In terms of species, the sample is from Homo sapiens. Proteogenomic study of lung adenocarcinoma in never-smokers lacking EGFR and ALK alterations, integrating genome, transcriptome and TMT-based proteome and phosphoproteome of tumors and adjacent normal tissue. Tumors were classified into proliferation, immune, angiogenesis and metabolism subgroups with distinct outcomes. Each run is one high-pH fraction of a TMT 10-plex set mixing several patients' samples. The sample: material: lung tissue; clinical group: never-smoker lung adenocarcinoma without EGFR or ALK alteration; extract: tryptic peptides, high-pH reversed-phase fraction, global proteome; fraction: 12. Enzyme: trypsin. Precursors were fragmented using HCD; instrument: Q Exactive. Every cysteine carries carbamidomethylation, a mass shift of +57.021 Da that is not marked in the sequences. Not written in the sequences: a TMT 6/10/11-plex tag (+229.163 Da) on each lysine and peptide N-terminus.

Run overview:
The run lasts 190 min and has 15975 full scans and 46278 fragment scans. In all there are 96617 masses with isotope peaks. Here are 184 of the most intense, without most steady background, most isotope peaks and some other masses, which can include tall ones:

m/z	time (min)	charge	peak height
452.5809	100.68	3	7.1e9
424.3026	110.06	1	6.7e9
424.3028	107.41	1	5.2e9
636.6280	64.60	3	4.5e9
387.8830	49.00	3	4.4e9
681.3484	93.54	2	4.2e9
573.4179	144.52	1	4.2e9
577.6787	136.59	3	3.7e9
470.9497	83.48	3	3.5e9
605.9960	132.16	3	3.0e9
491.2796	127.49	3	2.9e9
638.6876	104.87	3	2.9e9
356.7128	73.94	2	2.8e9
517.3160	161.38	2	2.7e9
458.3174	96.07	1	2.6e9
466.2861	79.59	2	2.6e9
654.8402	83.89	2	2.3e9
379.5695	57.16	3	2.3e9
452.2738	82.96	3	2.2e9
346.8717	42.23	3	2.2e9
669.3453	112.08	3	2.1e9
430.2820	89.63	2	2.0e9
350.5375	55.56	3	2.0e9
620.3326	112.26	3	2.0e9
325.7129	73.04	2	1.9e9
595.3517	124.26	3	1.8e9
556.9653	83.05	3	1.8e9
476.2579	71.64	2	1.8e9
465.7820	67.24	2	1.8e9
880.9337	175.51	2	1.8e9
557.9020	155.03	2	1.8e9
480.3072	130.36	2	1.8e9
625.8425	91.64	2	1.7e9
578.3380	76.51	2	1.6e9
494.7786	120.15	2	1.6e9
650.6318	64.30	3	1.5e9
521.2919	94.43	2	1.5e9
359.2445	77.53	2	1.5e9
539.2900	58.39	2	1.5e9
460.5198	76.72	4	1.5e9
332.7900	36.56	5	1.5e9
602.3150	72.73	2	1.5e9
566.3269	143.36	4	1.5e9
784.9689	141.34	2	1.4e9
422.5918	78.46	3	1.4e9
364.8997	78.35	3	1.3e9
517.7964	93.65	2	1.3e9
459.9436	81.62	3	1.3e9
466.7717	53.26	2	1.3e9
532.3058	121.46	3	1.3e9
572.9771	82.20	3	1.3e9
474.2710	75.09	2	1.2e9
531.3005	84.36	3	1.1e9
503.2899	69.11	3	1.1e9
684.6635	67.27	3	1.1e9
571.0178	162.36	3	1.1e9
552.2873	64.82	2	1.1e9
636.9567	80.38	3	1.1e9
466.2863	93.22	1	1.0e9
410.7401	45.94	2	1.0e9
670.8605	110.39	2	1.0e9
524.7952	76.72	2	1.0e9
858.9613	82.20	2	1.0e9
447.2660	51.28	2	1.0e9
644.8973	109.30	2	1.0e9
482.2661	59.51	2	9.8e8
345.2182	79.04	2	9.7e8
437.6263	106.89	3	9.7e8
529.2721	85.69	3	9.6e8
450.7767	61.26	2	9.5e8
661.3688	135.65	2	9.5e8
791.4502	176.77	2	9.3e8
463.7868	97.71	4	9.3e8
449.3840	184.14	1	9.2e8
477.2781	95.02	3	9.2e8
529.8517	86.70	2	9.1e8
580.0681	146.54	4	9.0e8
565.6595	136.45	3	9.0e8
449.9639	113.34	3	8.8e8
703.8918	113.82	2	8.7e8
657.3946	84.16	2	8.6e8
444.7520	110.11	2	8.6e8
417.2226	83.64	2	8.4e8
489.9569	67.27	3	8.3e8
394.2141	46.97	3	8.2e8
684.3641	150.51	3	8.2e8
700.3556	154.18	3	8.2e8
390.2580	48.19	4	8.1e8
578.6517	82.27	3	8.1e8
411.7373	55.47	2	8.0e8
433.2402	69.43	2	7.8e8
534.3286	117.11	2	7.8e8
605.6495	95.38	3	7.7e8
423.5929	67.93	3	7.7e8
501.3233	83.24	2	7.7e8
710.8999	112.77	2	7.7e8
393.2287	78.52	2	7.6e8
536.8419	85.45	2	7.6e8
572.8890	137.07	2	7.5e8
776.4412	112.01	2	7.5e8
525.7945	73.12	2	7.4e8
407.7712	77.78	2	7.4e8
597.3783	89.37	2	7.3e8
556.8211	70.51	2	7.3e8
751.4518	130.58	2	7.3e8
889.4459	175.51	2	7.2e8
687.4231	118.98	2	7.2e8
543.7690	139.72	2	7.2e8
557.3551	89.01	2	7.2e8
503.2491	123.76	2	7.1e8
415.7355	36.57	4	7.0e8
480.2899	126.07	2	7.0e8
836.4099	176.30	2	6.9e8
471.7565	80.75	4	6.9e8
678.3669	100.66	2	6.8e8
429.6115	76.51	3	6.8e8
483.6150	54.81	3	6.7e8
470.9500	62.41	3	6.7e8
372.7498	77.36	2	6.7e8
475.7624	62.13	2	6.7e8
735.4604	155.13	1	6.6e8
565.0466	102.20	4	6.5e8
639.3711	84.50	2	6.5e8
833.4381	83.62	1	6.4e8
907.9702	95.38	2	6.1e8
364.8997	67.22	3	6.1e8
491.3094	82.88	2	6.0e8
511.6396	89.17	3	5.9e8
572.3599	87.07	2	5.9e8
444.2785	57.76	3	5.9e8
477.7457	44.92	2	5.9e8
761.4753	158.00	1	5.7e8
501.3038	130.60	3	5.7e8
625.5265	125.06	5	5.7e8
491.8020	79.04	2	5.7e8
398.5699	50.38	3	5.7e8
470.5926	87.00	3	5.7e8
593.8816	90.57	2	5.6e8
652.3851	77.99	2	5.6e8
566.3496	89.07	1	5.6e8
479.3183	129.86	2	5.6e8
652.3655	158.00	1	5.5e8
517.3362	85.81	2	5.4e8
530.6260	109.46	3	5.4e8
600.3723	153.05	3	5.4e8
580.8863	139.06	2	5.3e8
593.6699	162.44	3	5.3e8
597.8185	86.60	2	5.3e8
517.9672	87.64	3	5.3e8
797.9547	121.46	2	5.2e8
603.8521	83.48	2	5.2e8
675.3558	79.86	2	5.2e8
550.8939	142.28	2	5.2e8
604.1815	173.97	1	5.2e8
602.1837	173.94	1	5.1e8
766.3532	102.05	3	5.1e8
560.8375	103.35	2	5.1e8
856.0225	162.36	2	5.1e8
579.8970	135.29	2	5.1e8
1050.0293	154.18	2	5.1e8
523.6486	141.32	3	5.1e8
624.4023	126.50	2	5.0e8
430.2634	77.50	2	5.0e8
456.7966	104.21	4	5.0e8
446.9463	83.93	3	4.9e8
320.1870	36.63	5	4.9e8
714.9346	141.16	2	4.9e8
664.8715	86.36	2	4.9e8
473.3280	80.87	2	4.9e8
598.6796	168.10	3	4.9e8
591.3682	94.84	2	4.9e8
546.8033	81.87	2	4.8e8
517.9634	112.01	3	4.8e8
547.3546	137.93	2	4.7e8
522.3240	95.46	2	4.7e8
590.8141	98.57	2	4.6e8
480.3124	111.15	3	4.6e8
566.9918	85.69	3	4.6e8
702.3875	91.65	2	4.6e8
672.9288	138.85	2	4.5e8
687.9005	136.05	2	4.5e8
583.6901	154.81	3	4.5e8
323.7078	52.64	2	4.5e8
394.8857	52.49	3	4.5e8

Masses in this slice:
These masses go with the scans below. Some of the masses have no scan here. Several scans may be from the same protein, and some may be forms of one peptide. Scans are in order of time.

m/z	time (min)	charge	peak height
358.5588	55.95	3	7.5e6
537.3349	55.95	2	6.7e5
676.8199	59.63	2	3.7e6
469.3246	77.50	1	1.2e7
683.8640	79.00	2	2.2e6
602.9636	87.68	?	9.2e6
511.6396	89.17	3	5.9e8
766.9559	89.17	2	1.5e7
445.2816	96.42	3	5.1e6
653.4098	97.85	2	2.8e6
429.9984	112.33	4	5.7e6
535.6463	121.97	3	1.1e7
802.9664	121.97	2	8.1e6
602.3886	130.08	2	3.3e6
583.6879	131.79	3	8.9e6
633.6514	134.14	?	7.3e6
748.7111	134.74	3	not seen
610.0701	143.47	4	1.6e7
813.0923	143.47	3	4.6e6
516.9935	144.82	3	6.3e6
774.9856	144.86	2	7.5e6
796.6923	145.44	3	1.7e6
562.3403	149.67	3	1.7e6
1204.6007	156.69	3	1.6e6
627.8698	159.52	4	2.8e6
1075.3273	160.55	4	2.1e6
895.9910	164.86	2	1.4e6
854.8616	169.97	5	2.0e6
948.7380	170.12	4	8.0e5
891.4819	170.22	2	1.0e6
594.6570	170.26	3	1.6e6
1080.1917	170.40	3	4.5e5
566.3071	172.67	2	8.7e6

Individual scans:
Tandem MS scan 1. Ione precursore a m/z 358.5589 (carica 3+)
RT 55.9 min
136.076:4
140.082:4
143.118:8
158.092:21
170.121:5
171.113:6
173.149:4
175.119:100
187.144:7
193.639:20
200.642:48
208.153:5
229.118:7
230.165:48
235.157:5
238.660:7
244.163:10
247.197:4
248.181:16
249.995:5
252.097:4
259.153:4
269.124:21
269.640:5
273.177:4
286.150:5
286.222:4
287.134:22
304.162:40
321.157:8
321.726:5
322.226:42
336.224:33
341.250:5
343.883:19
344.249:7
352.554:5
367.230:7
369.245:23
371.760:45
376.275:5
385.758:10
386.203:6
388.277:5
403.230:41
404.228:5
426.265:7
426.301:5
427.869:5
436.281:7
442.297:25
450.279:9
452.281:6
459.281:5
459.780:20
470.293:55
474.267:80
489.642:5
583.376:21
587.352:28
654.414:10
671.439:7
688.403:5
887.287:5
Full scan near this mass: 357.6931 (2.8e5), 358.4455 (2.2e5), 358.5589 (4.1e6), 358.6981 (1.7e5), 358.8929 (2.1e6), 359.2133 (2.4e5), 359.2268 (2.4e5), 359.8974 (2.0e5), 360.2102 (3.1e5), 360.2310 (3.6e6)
Assignment: RTLAVER (99%)
Protein: Catenin alpha-1 (CTNNA1, P35221)
Fragment matches:
143.12: internal-AV-28
158.09: y1-17
171.11: internal-AV
175.12: y1
193.64: b1^2+
229.12: internal-VE
235.16: b2-18^2+
244.16: b2^2+
286.15: y2-18
287.13: y2-17
304.16: y2
336.22: b4^2+
352.55: p-18^3+
385.76: b5^2+
386.20: y3-17
403.23: y3
450.28: b6^2+
470.29: b2-17
474.27: y4
583.38: b3-17
587.35: y5
654.41: b4-17
671.44: b4
688.40: y6

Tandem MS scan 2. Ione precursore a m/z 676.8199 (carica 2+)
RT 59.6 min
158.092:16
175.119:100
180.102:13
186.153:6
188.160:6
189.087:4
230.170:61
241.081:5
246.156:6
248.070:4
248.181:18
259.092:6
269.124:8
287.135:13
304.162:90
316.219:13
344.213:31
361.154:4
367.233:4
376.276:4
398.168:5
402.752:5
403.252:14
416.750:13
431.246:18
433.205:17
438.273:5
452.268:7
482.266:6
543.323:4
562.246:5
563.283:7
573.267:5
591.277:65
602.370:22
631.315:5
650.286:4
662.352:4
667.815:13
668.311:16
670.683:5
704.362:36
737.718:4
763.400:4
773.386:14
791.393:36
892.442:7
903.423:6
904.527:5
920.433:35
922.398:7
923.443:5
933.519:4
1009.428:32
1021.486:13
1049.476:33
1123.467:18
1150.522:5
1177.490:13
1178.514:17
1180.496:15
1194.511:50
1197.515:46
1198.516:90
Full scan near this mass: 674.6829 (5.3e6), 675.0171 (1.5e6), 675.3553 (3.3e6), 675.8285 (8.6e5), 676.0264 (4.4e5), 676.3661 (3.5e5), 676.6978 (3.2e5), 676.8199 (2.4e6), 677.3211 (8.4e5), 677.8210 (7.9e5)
Assignment: NSCISEEER (99%)
Protein: Ras GTPase-activating-like protein IQGAP2 (IQGAP2, Q13576)
Fragment matches:
158.09: y1-17
175.12: y1
230.17: cleaved tag
241.08: internal-EE-18
248.07: internal-SC
259.09: internal-EE
287.14: y2-17
304.16: y2
316.22: a1
344.21: b1
361.15: internal-SCI
403.25: a2
431.25: b2
433.21: y3
562.25: y4
563.28: a3
573.27: b3-18
591.28: b3
667.82: p-18^2+
668.31: p-17^2+
704.36: b4
763.40: a5
773.39: b5-18
791.39: b5
892.44: a6
920.43: b6
922.40: y7
1009.43: y8
1021.49: a7
1049.48: b7
1150.52: a8
1178.51: b8

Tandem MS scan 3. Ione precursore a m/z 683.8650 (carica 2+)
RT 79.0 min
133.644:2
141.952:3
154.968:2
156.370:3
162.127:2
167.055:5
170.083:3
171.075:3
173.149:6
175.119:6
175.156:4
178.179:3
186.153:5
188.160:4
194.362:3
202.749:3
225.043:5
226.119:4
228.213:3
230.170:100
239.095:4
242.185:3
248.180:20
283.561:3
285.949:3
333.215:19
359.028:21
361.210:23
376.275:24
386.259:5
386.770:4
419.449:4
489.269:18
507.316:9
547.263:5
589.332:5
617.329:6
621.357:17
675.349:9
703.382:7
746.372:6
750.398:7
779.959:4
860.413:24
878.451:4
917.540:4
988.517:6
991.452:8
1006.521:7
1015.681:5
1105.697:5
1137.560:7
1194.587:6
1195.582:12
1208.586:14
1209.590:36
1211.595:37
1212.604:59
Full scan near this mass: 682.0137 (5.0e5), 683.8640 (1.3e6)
Assignment: MQQENMK (99%)
Protein: rRNA 2'-O-methyltransferase fibrillarin (FBL, P22087)
Fragment matches:
230.17: cleaved tag
333.22: a1
361.21: b1
376.28: y1
489.27: b2
507.32: y2
589.33: a3
617.33: b3
621.36: y3
675.35: p-17^2+
746.37: b4
750.40: y4
860.41: b5
878.45: y5
988.52: y6-18
991.45: b6
1006.52: y6

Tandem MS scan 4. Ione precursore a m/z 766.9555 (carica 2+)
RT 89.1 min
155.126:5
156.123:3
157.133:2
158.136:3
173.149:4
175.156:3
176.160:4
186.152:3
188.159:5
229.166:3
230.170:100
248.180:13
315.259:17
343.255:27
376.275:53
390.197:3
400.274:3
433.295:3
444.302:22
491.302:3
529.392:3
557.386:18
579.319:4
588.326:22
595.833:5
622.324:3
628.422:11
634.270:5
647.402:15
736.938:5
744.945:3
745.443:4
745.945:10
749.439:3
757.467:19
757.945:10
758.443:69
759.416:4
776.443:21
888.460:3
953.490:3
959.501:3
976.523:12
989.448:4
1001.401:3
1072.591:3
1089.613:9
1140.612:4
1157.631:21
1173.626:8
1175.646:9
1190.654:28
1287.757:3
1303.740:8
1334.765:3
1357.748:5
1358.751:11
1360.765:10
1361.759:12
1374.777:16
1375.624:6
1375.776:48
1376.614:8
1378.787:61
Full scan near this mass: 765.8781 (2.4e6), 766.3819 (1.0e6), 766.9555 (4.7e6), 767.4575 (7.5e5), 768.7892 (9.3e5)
Assignment: LTIAEERDK (99%)
Protein: Small ribosomal subunit protein eS4, X isoform (RPS4X, P62701) (or a close relative)
Fragment matches:
230.17: cleaved tag
315.26: a1
343.26: b1
376.28: y1
444.30: b2
491.30: y2
529.39: a3
557.39: b3
579.32: b8^2+
595.83: y8^2+
628.42: b4
647.40: y3
757.47: b5
757.95: p-18^2+
758.44: p-17^2+
759.42: y4-17
776.44: y4
888.46: y5-17
959.50: y6-17
976.52: y6
1072.59: y7-17
1089.61: y7
1140.61: b8-17
1157.63: b8
1173.63: y8-17
1190.65: y8

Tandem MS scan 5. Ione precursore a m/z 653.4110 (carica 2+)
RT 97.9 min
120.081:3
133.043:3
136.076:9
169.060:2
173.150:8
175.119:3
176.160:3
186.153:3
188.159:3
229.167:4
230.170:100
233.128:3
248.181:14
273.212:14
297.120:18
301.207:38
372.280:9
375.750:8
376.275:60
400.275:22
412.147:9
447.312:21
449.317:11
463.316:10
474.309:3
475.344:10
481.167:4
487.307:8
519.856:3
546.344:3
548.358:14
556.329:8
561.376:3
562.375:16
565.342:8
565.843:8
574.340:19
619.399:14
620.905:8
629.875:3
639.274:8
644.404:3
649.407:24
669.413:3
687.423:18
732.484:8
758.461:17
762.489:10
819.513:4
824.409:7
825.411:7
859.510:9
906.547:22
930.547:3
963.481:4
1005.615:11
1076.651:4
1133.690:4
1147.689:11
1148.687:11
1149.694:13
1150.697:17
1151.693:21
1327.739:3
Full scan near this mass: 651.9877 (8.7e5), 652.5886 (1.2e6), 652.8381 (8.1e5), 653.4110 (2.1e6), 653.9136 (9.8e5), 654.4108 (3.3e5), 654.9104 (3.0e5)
Assignment: AVSSLATAK (99%)
Protein: Serine/threonine-protein kinase DCLK1 (DCLK1, O15075)
Fragment matches:
230.17: cleaved tag
273.21: a1
301.21: b1
372.28: a2
376.28: y1
400.28: b2
447.31: y2
487.31: b3
546.34: a4
548.36: y3
556.33: b4-18
574.34: b4
619.40: y4
644.40: p-18^2+
669.41: b5-18
687.42: b5
732.48: y5
758.46: b6
819.51: y6
859.51: b7
906.55: y7
930.55: b8
1005.62: y8

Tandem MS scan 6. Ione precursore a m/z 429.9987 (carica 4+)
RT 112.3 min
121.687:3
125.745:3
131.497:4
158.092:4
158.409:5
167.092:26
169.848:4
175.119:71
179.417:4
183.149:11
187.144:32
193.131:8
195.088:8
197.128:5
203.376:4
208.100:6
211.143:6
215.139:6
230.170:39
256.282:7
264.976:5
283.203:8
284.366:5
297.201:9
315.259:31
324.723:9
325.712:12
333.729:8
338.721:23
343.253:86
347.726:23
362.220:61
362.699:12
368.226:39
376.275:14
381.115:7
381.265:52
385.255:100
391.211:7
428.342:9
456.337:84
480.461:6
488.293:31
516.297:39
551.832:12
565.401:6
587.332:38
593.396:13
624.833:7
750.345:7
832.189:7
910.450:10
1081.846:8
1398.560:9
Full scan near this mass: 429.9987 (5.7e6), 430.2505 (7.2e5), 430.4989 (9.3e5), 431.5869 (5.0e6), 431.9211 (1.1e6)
Assignment: LLHTLEGHAMPIR (99%)
Protein: Superkiller complex protein 8 (SKIC8, Q9GZS3)
Fragment matches:
158.09: y1-17
167.09: internal-GH-28
175.12: y1
183.15: internal-PI-28
187.14: internal-TL-28
193.13: y3^2+
195.09: internal-GH
197.13: internal-TL-18
211.14: internal-PI
215.14: internal-TL
230.17: cleaved tag
297.20: b3^2+
315.26: a1
338.72: b4-18^2+
343.25: b1
347.73: b4^2+
362.70: y6^2+
368.23: y3-17
385.26: y3
391.21: y7^2+
428.34: a2
456.34: b2
488.29: b7-18^2+
516.30: y4
565.40: a3
587.33: y5
593.40: b3
910.45: y8

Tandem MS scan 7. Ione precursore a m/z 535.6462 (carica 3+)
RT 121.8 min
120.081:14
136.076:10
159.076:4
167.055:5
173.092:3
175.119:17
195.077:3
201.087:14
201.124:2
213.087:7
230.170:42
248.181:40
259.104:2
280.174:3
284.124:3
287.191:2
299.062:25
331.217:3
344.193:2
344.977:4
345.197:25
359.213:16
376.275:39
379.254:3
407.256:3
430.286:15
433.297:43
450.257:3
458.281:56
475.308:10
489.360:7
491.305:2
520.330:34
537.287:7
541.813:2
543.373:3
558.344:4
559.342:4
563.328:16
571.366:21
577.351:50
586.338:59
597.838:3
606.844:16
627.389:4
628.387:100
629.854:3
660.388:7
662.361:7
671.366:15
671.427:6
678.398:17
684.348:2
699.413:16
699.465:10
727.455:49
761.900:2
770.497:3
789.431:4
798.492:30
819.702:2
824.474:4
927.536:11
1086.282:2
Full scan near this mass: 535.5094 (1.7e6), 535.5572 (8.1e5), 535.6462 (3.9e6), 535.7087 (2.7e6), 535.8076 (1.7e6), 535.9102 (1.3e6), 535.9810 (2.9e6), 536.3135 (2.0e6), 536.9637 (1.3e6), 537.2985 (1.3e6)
Assignment: DIIGVAETGSGK (99%)
Protein: Probable ATP-dependent RNA helicase DDX23 (DDX23, Q9BUQ8)
Fragment matches:
159.08: internal-TG
173.09: internal-AE-28
201.09: internal-AE
230.17: cleaved tag
280.17: y4-18^2+
345.20: b1
376.28: y1
430.29: a2
433.30: y2
458.28: b2
520.33: y3
543.37: a3
559.34: y4-18
571.37: b3
577.35: y4
628.39: b4
660.39: y5-18
678.40: y5
699.47: a5
727.46: b5
770.50: a6
789.43: y6-18
798.49: b6
927.54: b7

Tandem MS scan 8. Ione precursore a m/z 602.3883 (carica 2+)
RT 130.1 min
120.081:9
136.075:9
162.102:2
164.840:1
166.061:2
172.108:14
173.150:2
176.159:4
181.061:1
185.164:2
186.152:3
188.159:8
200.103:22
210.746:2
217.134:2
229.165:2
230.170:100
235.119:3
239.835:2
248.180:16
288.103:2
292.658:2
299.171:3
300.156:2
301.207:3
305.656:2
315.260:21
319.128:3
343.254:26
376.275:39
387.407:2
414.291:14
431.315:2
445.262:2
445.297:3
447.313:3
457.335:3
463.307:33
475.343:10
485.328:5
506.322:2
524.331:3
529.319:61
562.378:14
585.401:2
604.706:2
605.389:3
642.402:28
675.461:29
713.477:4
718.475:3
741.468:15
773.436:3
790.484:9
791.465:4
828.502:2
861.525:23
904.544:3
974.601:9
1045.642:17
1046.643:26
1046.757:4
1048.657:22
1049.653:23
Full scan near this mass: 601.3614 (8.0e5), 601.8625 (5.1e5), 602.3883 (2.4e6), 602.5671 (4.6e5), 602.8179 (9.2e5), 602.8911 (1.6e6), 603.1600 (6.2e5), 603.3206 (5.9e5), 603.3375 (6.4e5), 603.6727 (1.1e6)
Assignment: IADLVSK (99%)
Protein: General transcription and DNA repair factor IIH helicase subunit XPD (ERCC2, P18074)
Fragment matches:
230.17: cleaved tag
300.16: internal-ADL
315.26: a1
343.25: b1
376.28: y1
414.29: b2
445.30: y2-18
463.31: y2
529.32: b3
562.38: y3
642.40: b4
675.46: y4
713.48: a5
741.47: b5
790.48: y5
828.50: b6
861.53: y6

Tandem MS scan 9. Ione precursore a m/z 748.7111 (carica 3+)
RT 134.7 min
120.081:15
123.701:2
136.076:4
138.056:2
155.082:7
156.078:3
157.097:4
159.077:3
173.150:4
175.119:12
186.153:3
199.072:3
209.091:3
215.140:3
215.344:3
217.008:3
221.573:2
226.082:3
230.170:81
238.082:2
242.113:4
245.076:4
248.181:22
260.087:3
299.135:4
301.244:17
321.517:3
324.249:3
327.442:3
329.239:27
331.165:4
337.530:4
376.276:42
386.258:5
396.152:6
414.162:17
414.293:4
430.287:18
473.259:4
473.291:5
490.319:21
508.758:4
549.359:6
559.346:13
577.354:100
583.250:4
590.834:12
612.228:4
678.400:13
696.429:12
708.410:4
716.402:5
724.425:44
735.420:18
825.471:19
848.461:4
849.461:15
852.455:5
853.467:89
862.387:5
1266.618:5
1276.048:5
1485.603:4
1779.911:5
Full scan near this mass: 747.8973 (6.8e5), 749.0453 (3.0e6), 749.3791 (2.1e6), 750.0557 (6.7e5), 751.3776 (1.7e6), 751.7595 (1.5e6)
Assignment: VTFFEPGSGDENGTSNK (98%)
Protein: Double-stranded RNA-binding protein Staufen homolog 1 (STAU1, O95793)
Fragment matches:
120.08: F immonium
155.08: internal-PG
159.08: internal-GT
230.17: cleaved tag
242.11: internal-PGS
245.08: internal-DE
260.09: internal-SGD
299.14: internal-PGSG
301.24: a1
329.24: b1
376.28: y1
414.16: internal-PGSGD
430.29: b2
473.29: y2-17
490.32: y2
549.36: a3
559.35: b3-18
577.35: b3
678.40: y4
696.43: a4
724.43: b4
735.42: y5
825.47: a5
849.46: y6
853.47: b5
1266.62: b10

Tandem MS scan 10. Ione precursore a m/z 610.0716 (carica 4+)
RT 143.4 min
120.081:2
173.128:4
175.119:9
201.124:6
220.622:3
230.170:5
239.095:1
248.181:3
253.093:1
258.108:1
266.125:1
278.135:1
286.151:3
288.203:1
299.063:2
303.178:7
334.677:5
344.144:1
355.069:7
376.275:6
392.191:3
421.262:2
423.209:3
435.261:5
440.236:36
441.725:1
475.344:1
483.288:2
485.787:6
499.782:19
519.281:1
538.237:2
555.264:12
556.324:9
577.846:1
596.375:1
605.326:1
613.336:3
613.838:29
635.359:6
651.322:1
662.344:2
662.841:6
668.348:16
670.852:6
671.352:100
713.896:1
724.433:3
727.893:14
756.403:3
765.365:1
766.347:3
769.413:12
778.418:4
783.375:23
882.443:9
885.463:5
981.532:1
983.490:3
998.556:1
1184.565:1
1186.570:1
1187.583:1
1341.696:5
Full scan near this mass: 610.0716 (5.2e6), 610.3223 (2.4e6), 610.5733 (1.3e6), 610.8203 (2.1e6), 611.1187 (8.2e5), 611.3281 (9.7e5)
Assignment: NRLQQELDDLTVDLDHQR (99%)
Protein: Myosin-10 (MYH10, P35580)
Fragment matches:
173.13: internal-TV-28
175.12: y1
201.12: internal-TV
220.62: y3^2+
230.17: cleaved tag
253.09: internal-DH
258.11: internal-QE
266.13: internal-HQ
278.14: y4^2+
286.15: y2-17
303.18: y2
334.68: y5^2+
344.14: internal-LDD
392.19: y6^2+
423.21: y3-17
435.26: b5^2+
440.24: y3
441.73: y7^2+
483.29: b2-17
499.78: b6^2+
538.24: y4-17
555.26: y4
556.32: b7^2+
596.38: b3-17
605.33: b8-17^2+
613.84: b8^2+
651.32: y5-17
662.34: b9-18^2+
662.84: b9-17^2+
668.35: y5
671.35: b9^2+
724.43: b4-17
727.89: b10^2+
765.37: y6-18
766.35: y6-17
769.41: b11-18^2+
778.42: b11^2+
783.38: y6
882.44: y7
885.46: b13^2+
981.53: b6-17
983.49: y8
998.56: b6
1341.70: b9

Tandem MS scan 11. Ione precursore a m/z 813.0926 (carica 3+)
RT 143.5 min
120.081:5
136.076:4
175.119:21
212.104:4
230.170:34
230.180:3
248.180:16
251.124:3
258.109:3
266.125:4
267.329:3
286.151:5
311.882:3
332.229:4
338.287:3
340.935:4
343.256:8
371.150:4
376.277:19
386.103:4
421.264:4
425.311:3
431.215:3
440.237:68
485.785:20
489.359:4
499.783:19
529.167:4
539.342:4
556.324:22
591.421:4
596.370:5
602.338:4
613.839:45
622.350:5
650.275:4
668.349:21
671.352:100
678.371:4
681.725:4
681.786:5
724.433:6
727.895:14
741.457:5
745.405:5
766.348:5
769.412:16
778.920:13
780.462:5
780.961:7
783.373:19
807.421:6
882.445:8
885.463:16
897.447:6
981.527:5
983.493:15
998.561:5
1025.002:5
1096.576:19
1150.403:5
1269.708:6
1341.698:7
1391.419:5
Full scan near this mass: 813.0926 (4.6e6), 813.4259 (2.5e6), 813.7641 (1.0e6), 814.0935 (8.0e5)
The same neutral mass as scan 10, in a different charge state and at about the same time. Shared peaks include scan 10's b10^2+, b13^2+, y1, y3, y5, y6, y7 and y8.
Assignment: NRLQQELDDLTVDLDHQR (99%)
Protein: Myosin-10 (MYH10, P35580)
Fragment matches:
175.12: y1
230.17: cleaved tag
258.11: internal-QE
266.13: internal-HQ
286.15: y2-17
440.24: y3
499.78: b6^2+
556.32: b7^2+
596.37: b3-17
613.84: b8^2+
668.35: y5
671.35: b9^2+
724.43: b4-17
727.90: b10^2+
741.46: b4
766.35: y6-17
769.41: b11-18^2+
783.37: y6
807.42: p-17^3+
882.45: y7
885.46: b13^2+
981.53: b6-17
983.49: y8
998.56: b6
1096.58: y9
1341.70: b9

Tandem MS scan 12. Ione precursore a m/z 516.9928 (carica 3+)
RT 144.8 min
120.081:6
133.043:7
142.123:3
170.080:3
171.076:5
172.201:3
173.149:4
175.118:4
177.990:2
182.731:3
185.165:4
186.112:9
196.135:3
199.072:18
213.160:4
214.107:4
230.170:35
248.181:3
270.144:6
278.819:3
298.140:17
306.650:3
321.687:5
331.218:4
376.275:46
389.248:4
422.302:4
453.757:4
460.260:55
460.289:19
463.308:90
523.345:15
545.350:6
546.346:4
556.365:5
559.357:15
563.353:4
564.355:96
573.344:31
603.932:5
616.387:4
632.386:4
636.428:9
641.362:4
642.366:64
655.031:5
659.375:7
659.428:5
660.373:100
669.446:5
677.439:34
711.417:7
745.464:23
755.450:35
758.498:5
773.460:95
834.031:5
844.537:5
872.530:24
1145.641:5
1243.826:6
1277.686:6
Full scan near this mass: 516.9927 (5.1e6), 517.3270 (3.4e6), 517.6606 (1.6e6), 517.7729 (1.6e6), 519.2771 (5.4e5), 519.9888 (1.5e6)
Assignment: TEISLVLTSK (99%)
Protein: Ras GTPase-activating-like protein IQGAP2 (IQGAP2, Q13576)
Fragment matches:
185.17: internal-LV-28
213.16: internal-LV
230.17: cleaved tag
331.22: b1
376.28: y1
460.26: b2
463.31: y2
546.35: y3-18
564.36: y3
573.34: b3
632.39: a4
642.37: b4-18
659.43: y4-18
660.37: b4
677.44: y4
745.46: a5
755.45: b5-18
758.50: y5-18
773.46: b5
844.54: a6
872.53: b6

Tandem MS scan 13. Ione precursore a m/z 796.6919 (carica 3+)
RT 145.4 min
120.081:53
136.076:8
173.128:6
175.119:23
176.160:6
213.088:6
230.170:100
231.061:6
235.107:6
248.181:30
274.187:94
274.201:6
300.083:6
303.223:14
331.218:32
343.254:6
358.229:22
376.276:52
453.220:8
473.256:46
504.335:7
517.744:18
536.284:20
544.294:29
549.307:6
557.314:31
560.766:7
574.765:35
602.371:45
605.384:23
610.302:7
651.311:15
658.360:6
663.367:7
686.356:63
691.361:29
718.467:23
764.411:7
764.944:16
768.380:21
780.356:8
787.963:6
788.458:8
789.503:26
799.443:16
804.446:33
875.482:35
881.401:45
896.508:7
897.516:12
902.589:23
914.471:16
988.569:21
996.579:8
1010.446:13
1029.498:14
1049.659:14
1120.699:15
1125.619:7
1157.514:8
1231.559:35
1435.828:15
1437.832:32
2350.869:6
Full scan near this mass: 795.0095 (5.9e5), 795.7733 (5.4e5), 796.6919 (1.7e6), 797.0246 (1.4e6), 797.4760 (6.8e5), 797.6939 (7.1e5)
Assignment: TPEELDDSDFETEDFDVR (99%)
Protein: Catenin alpha-1 (CTNNA1, P35221)
Fragment matches:
120.08: F immonium
175.12: y1
230.17: cleaved tag
274.19: y2
303.22: a1
331.22: b1
536.28: y4
557.31: b3
651.31: y5
658.36: a4
686.36: b4
780.36: y6
799.44: b5
881.40: y7
914.47: b6
1010.45: y8
1029.50: b7
1157.51: y9
1231.56: b9
Likely co-fragmented peptide: QDAFLALTQK (2+), giving y1 376.28, b2 473.26, y2 504.34, b3 544.29, y3 605.38, b4 691.36, y4 718.47, y5 789.50, b5 804.45, b6 875.48, y6 902.59, b7 988.57, y7 1049.66, y8 1120.70

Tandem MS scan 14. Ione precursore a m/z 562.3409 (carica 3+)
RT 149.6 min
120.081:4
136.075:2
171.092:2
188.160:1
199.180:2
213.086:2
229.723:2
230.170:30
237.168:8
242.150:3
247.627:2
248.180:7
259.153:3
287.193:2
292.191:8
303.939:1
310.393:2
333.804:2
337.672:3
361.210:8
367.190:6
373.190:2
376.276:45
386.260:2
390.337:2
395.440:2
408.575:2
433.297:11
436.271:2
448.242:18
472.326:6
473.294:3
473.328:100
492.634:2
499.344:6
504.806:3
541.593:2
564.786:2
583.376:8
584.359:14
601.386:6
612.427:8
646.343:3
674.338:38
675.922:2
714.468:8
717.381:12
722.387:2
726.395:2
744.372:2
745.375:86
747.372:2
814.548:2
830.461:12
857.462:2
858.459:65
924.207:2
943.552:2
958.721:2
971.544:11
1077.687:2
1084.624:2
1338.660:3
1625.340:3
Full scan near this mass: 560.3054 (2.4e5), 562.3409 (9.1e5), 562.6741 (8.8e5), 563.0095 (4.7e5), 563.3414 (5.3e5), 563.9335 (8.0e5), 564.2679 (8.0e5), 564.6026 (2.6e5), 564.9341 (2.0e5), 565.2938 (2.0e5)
Assignment: MSPEALILQPK (99%)
Protein: TBC1 domain family member 22A (TBC1D22A, Q8WUA7)
Fragment matches:
230.17: cleaved tag
237.17: y2^2+
242.15: internal-LQ
361.21: b1
376.28: y1
448.24: b2
473.33: y2
583.38: y3-18
584.36: y3-17
601.39: y3
646.34: a4
674.34: b4
714.47: y4
717.38: a5
745.38: b5
830.46: a6
858.46: b6
943.55: a7
971.54: b7
1084.62: b8

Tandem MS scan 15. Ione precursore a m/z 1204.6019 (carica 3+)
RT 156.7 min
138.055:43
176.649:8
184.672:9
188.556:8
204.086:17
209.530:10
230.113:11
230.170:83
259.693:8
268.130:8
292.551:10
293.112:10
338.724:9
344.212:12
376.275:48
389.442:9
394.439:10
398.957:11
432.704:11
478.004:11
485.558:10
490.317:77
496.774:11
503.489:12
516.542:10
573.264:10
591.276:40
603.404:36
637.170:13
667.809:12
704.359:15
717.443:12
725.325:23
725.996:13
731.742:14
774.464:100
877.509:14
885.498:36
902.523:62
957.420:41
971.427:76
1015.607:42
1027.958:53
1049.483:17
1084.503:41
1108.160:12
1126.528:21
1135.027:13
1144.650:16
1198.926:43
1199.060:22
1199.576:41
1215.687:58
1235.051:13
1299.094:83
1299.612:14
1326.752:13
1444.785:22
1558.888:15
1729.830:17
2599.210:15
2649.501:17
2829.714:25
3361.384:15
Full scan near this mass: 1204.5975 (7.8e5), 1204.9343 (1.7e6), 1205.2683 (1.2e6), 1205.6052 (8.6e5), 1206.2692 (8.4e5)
Compared with scan 2, the neutral mass is about 2259.16 Da heavier. Recurring here: that scan's b1, b3, b4 and b7.
Assignment: NSCISEEERDAYEELLTQAEIQGNINK (99%)
Protein: Ras GTPase-activating-like protein IQGAP2 (IQGAP2, Q13576)
Fragment matches:
230.11: internal-TQ
230.17: cleaved tag
293.11: internal-YE
344.21: b1
376.28: y1
490.32: y2
573.26: b3-18
591.28: b3
603.40: y3
667.81: b9^2+
704.36: b4
717.44: y4
725.33: b10^2+
774.46: y5
885.50: y6-17
902.52: y6
971.43: b14^2+
1015.61: y7
1027.96: b15^2+
1049.48: b7
1084.50: b16^2+
1135.03: b17^2+
1144.65: y8
1198.93: p-17^3+
1199.06: b18^2+
1215.69: y9
1299.09: b20^2+
1444.79: y11

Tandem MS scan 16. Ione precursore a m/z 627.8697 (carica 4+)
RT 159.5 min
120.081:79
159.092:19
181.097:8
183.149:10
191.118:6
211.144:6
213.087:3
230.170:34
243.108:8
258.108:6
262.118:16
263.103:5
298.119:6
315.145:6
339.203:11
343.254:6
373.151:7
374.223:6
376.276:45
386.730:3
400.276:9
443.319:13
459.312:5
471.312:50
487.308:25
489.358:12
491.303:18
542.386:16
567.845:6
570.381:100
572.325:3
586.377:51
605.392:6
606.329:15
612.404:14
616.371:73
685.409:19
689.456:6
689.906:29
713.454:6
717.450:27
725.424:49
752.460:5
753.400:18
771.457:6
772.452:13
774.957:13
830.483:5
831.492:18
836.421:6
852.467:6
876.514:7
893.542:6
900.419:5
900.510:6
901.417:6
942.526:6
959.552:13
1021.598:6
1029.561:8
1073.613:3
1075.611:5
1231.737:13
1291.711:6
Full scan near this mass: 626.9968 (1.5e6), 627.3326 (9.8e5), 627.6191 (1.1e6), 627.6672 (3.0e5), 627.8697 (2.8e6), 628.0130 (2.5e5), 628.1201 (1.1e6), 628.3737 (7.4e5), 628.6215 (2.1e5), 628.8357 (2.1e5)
Assignment: LGAVFNQVAFPLQYTPRK selected as M+1 (99%)
Protein: Splicing factor 3B subunit 3 (SF3B3, Q15393)
Fragment matches:
120.08: F immonium
183.15: internal-PL-28
211.14: internal-PL
230.17: cleaved tag
243.11: internal-NQ
262.12: internal-FN
339.20: internal-PLQ
343.25: b1
376.28: y1
400.28: b2
443.32: a3
471.31: b3
542.39: a4
567.85: y7^2+
570.38: b4
612.40: y3-17
616.37: y8^2+
689.46: a5
689.91: y9^2+
713.45: y4-17
717.45: b5
725.42: y10^2+
774.96: y11^2+
831.49: b6
876.51: y5-17
893.54: y5
942.53: b7-17
959.55: b7
1021.60: y6
1231.74: y8

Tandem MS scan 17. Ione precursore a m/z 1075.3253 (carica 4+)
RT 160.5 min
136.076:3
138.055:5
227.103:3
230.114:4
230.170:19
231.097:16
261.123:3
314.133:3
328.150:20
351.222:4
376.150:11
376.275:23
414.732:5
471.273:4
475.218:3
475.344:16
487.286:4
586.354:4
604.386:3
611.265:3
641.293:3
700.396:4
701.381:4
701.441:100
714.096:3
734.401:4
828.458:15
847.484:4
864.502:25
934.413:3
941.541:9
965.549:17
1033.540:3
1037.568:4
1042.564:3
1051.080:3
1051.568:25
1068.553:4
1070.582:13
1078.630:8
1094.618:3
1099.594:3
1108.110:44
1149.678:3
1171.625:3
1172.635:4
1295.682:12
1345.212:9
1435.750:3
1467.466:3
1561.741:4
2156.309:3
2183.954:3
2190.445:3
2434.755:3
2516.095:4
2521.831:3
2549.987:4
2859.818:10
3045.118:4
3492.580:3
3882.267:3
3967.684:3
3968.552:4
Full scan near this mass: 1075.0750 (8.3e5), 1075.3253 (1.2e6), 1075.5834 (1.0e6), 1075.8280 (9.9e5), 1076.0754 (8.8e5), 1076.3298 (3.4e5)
Assignment: AWVNQLETQTGEASKLPYDVTTEQALTYPEVK selected as M+1 (95%)
Protein: Ras GTPase-activating-like protein IQGAP2 (IQGAP2, Q13576)
Fragment matches:
136.08: Y immonium
227.10: internal-PE
230.11: internal-TQ
230.17: cleaved tag
231.10: internal-ET
261.12: internal-PY
351.22: y4^2+
376.15: internal-PYD
376.28: y1
475.22: internal-PYDV
475.34: y2
487.29: b2
586.35: b3
604.39: y3
700.40: b4
701.44: y4
828.46: b5
847.48: y5-17
864.50: y5
941.54: b6
965.55: y6
1033.54: y16-17^2+
1042.56: b15-18^2+
1051.57: b15^2+
1070.58: b7
1078.63: y7
1099.59: b16-17^2+
1108.11: b16^2+
1149.68: y8
1171.63: b8
1172.64: b8 13C
1295.68: b19^2+
1345.21: b20^2+

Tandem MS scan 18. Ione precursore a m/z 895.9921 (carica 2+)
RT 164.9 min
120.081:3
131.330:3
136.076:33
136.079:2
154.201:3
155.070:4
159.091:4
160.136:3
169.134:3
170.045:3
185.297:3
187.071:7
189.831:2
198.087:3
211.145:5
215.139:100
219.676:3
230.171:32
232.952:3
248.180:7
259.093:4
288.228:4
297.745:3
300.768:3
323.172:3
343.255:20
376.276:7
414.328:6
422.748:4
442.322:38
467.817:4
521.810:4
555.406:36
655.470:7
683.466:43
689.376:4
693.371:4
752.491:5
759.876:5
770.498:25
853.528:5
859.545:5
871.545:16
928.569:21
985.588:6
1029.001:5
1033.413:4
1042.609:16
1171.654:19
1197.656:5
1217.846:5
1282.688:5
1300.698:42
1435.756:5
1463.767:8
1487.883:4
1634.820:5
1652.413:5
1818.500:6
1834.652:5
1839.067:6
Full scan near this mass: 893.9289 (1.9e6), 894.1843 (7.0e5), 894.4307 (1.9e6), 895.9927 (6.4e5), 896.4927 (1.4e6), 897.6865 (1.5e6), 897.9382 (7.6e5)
Assignment: LVIQSTGGGEEYLPV (99%)
Protein: Probable E3 ubiquitin-protein ligase HERC4 (HERC4, Q5GLZ8)
Fragment matches:
136.08: Y immonium
187.07: internal-GE
211.15: internal-LP
215.14: y2
230.17: cleaved tag
259.09: internal-EE
343.26: b1
414.33: a2
442.32: b2
555.41: b3
655.47: a4
683.47: b4
752.49: b5-18
770.50: b5
853.53: b6-18
871.55: b6
928.57: b7
985.59: b8
1042.61: b9
1171.65: b10
1282.69: b11-18
1300.70: b11
1435.76: a12
1463.77: b12

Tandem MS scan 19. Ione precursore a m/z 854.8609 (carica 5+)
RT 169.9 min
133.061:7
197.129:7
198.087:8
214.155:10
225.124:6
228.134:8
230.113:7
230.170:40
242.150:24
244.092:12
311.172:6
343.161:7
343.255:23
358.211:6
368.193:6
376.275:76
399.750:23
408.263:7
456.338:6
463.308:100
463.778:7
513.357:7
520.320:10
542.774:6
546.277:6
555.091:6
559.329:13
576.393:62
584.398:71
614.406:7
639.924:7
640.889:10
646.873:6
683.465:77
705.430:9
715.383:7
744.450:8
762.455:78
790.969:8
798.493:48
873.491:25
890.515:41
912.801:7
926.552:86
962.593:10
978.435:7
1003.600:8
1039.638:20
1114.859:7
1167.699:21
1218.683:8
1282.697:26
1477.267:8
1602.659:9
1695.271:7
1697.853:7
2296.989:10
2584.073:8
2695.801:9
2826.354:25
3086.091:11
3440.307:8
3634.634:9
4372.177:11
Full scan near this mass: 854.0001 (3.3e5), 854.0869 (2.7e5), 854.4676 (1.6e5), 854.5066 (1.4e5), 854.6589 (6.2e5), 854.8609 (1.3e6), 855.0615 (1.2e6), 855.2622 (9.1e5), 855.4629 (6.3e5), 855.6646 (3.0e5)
Assignment: IIGAVDQIQLTQAQLEERQAEMEGAVQSIQGELSK selected as M+1 (98%)
Protein: Caveolae-associated protein 1 (CAVIN1, Q6NZI2)
Fragment matches:
214.16: internal-QI-28
228.13: internal-VQ
230.11: internal-TQ
230.17: cleaved tag
242.15: internal-QI
244.09: internal-DQ
343.16: internal-VDQ
343.26: b1
376.28: y1
456.34: b2
463.31: y2
513.36: b3
576.39: y3
584.40: b4
683.47: b5
705.43: y4
744.45: y5-18
762.46: y5
798.49: b6
873.49: y6-17
890.52: y6
926.55: b7
1003.60: y7
1039.64: b8
1167.70: b9
1218.68: y9
1282.70: b21^2+

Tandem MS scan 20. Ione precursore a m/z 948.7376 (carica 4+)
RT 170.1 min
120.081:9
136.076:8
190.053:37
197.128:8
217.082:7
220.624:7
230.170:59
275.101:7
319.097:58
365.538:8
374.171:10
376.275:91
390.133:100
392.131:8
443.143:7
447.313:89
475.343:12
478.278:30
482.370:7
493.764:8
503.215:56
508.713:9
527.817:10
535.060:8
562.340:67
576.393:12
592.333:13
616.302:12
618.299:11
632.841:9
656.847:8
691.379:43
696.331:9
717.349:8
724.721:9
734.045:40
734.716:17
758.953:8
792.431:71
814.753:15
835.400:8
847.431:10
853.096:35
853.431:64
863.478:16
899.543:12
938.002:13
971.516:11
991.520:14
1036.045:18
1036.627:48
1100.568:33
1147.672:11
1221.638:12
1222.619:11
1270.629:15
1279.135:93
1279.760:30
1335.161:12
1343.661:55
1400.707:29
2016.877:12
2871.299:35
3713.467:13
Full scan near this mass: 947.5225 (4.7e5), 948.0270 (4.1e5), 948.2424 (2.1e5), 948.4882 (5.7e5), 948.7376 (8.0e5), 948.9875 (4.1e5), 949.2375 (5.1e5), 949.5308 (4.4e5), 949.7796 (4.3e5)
Assignment: RALEQQVEEMRTQLEELEDELQATEDAK selected as M+2 (99%)
Protein: Myosin-10 (MYH10, P35580)
Fragment matches:
230.17: cleaved tag
376.28: y1
390.13: internal-EEM
447.31: y2
478.28: b6^2+
527.82: b7^2+
562.34: y3
592.33: b8^2+
656.85: b9^2+
691.38: y4
734.05: b16^3+
792.43: y5
814.75: b18^3+
853.10: b19^3+
853.43: b19^3+ 13C
863.48: y6
971.52: b14^2+
991.52: y7
1036.05: b15^2+
1100.57: b16^2+
1221.64: b18^2+
1270.63: b19-17^2+
1279.14: b19^2+
1335.16: b20-17^2+
1343.66: b20^2+

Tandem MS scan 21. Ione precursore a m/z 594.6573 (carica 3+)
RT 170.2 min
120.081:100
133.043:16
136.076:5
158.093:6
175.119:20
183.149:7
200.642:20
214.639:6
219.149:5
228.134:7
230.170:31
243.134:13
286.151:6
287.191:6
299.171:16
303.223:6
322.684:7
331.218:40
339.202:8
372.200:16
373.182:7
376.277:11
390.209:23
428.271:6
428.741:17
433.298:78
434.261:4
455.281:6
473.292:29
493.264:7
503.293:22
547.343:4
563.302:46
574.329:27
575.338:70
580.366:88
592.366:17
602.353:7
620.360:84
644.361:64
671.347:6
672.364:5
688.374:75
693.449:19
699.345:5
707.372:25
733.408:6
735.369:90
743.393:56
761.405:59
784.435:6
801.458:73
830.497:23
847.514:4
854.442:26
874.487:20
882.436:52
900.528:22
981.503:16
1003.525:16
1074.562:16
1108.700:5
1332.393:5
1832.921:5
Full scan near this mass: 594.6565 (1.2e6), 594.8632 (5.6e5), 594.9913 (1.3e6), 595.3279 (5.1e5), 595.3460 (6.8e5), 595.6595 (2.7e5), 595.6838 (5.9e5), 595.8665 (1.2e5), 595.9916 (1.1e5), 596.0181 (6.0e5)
Assignment: TPFCFVINALSQR (99%)
Protein: Pleckstrin homology domain-containing family A member 2 (PLEKHA2, Q9HB19)
Fragment matches:
120.08: F immonium
133.04: C(cam) immonium
158.09: y1-17
175.12: y1
228.13: internal-IN
230.17: cleaved tag
286.15: y2-17
299.17: internal-INA
303.22: a1
331.22: b1
372.20: y3-18
373.18: y3-17
390.21: y3
428.27: b2
503.29: y4
547.34: a3
574.33: y5
575.34: b3
671.35: y6-17
688.37: y6
707.37: a4
735.37: b4
784.44: y7-17
801.46: y7
854.44: a5
882.44: b5
900.53: y8
981.50: b6

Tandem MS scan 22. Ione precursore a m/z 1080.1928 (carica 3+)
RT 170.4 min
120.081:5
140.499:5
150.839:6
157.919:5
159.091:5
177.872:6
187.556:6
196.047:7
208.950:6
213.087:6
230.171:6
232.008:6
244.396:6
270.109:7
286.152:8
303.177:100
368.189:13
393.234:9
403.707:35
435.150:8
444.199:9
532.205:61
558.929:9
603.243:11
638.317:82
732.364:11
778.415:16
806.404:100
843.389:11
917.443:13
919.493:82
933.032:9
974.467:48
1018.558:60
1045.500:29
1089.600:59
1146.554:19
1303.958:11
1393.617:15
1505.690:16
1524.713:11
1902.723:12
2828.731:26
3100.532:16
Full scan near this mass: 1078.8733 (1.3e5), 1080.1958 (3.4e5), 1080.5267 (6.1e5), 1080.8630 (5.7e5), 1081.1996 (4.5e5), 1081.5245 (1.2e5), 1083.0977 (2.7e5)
Assignment: YMNPAIVAPDGFDIIDMTAGGQINSDQR (90%)
Protein: Ras GTPase-activating-like protein IQGAP2 (IQGAP2, Q13576)
Fragment matches:
120.08: F immonium
213.09: internal-PD
230.17: cleaved tag
270.11: internal-PDG
286.15: y2-17
303.18: y2
393.23: b1
435.15: internal-DGFD
532.21: internal-PDGFD
638.32: b3
732.36: y6
778.42: a5
806.40: b5
843.39: y7-17
917.44: y8
919.49: b6
974.47: y9
1018.56: b7
1045.50: y10
1089.60: b8
1146.55: y11
1505.69: y14

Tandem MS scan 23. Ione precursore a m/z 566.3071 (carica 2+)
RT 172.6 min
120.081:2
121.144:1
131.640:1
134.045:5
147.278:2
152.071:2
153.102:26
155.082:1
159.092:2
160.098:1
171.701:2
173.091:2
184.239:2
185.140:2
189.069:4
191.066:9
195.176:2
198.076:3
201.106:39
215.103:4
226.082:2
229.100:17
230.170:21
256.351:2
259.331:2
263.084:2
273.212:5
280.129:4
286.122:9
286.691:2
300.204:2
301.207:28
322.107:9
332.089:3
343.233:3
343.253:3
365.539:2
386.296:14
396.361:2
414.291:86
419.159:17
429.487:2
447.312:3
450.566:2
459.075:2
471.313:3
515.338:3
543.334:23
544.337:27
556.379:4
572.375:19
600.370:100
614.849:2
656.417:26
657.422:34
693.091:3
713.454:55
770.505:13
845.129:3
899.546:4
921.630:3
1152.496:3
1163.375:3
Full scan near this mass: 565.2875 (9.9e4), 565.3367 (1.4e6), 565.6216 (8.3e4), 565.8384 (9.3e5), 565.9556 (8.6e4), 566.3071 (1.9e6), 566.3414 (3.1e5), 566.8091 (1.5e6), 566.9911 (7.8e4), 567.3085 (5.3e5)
Assignment: ALWLPMGD (99%)
Protein: Aldehyde dehydrogenase family 16 member A1 (ALDH16A1, Q8IZ83)
Fragment matches:
134.05: y1
159.09: W immonium
189.07: internal-MG
191.07: y2
201.11: internal-PM-28
229.10: internal-PM
230.17: cleaved tag
273.21: a1
286.12: internal-PMG
301.21: b1
322.11: y3
386.30: a2
414.29: b2
419.16: y4
572.38: a3
600.37: b3
713.45: b4

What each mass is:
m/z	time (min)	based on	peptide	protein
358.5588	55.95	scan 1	RTLAVER	CTNNA1
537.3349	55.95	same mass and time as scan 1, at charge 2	RTLAVER	CTNNA1
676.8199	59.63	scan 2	NSCISEEER	IQGAP2
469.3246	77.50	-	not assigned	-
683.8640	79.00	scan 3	MQQENMK	FBL
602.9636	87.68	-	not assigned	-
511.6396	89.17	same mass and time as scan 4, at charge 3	LTIAEERDK	RPS4X (or a close relative)
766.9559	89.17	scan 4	LTIAEERDK	RPS4X (or a close relative)
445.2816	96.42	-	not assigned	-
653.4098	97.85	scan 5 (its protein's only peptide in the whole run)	AVSSLATAK	DCLK1 (rests on one peptide)
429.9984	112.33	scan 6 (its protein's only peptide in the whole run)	LLHTLEGHAMPIR	SKIC8 (rests on one peptide)
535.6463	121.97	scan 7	DIIGVAETGSGK	DDX23
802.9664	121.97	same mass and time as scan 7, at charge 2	DIIGVAETGSGK	DDX23
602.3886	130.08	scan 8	IADLVSK	ERCC2
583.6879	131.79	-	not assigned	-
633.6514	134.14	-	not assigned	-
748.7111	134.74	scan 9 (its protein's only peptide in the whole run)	VTFFEPGSGDENGTSNK	STAU1 (rests on one peptide)
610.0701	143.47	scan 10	NRLQQELDDLTVDLDHQR	MYH10
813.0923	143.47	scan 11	NRLQQELDDLTVDLDHQR	MYH10
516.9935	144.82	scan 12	TEISLVLTSK	IQGAP2
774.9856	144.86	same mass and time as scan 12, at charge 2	TEISLVLTSK	IQGAP2
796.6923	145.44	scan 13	TPEELDDSDFETEDFDVR	CTNNA1
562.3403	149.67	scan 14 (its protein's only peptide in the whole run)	MSPEALILQPK	TBC1D22A (rests on one peptide)
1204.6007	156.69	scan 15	NSCISEEERDAYEELLTQAEIQGNINK	IQGAP2
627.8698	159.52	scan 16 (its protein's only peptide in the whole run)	LGAVFNQVAFPLQYTPRK selected as M+1	SF3B3 (rests on one peptide)
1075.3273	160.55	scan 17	AWVNQLETQTGEASKLPYDVTTEQALTYPEVK selected as M+1	IQGAP2
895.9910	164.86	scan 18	LVIQSTGGGEEYLPV	HERC4
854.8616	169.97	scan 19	IIGAVDQIQLTQAQLEERQAEMEGAVQSIQGELSK selected as M+1	CAVIN1
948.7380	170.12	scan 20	RALEQQVEEMRTQLEELEDELQATEDAK selected as M+2	MYH10
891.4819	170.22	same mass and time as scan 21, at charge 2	TPFCFVINALSQR	PLEKHA2
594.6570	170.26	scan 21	TPFCFVINALSQR	PLEKHA2
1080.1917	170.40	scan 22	YMNPAIVAPDGFDIIDMTAGGQINSDQR	IQGAP2
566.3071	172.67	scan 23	ALWLPMGD	ALDH16A1

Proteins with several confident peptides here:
- Scans 1 and 13: 2 peptides of Catenin alpha-1 (CTNNA1, P35221). These scans cover residues 21-27 and 634-651 of its 906 residues.
- Scans 2, 12, 15, 17 and 22: 5 peptides of Ras GTPase-activating-like protein IQGAP2 (IQGAP2, Q13576). These scans cover residues 274-300, 1010-1041, 1108-1135 and 1276-1285 of its 1575 residues.
- Scans 10, 11 and 20: 2 peptides of Myosin-10 (MYH10, P35580). These scans cover residues 1423-1440 and 1535-1562 of its 1976 residues.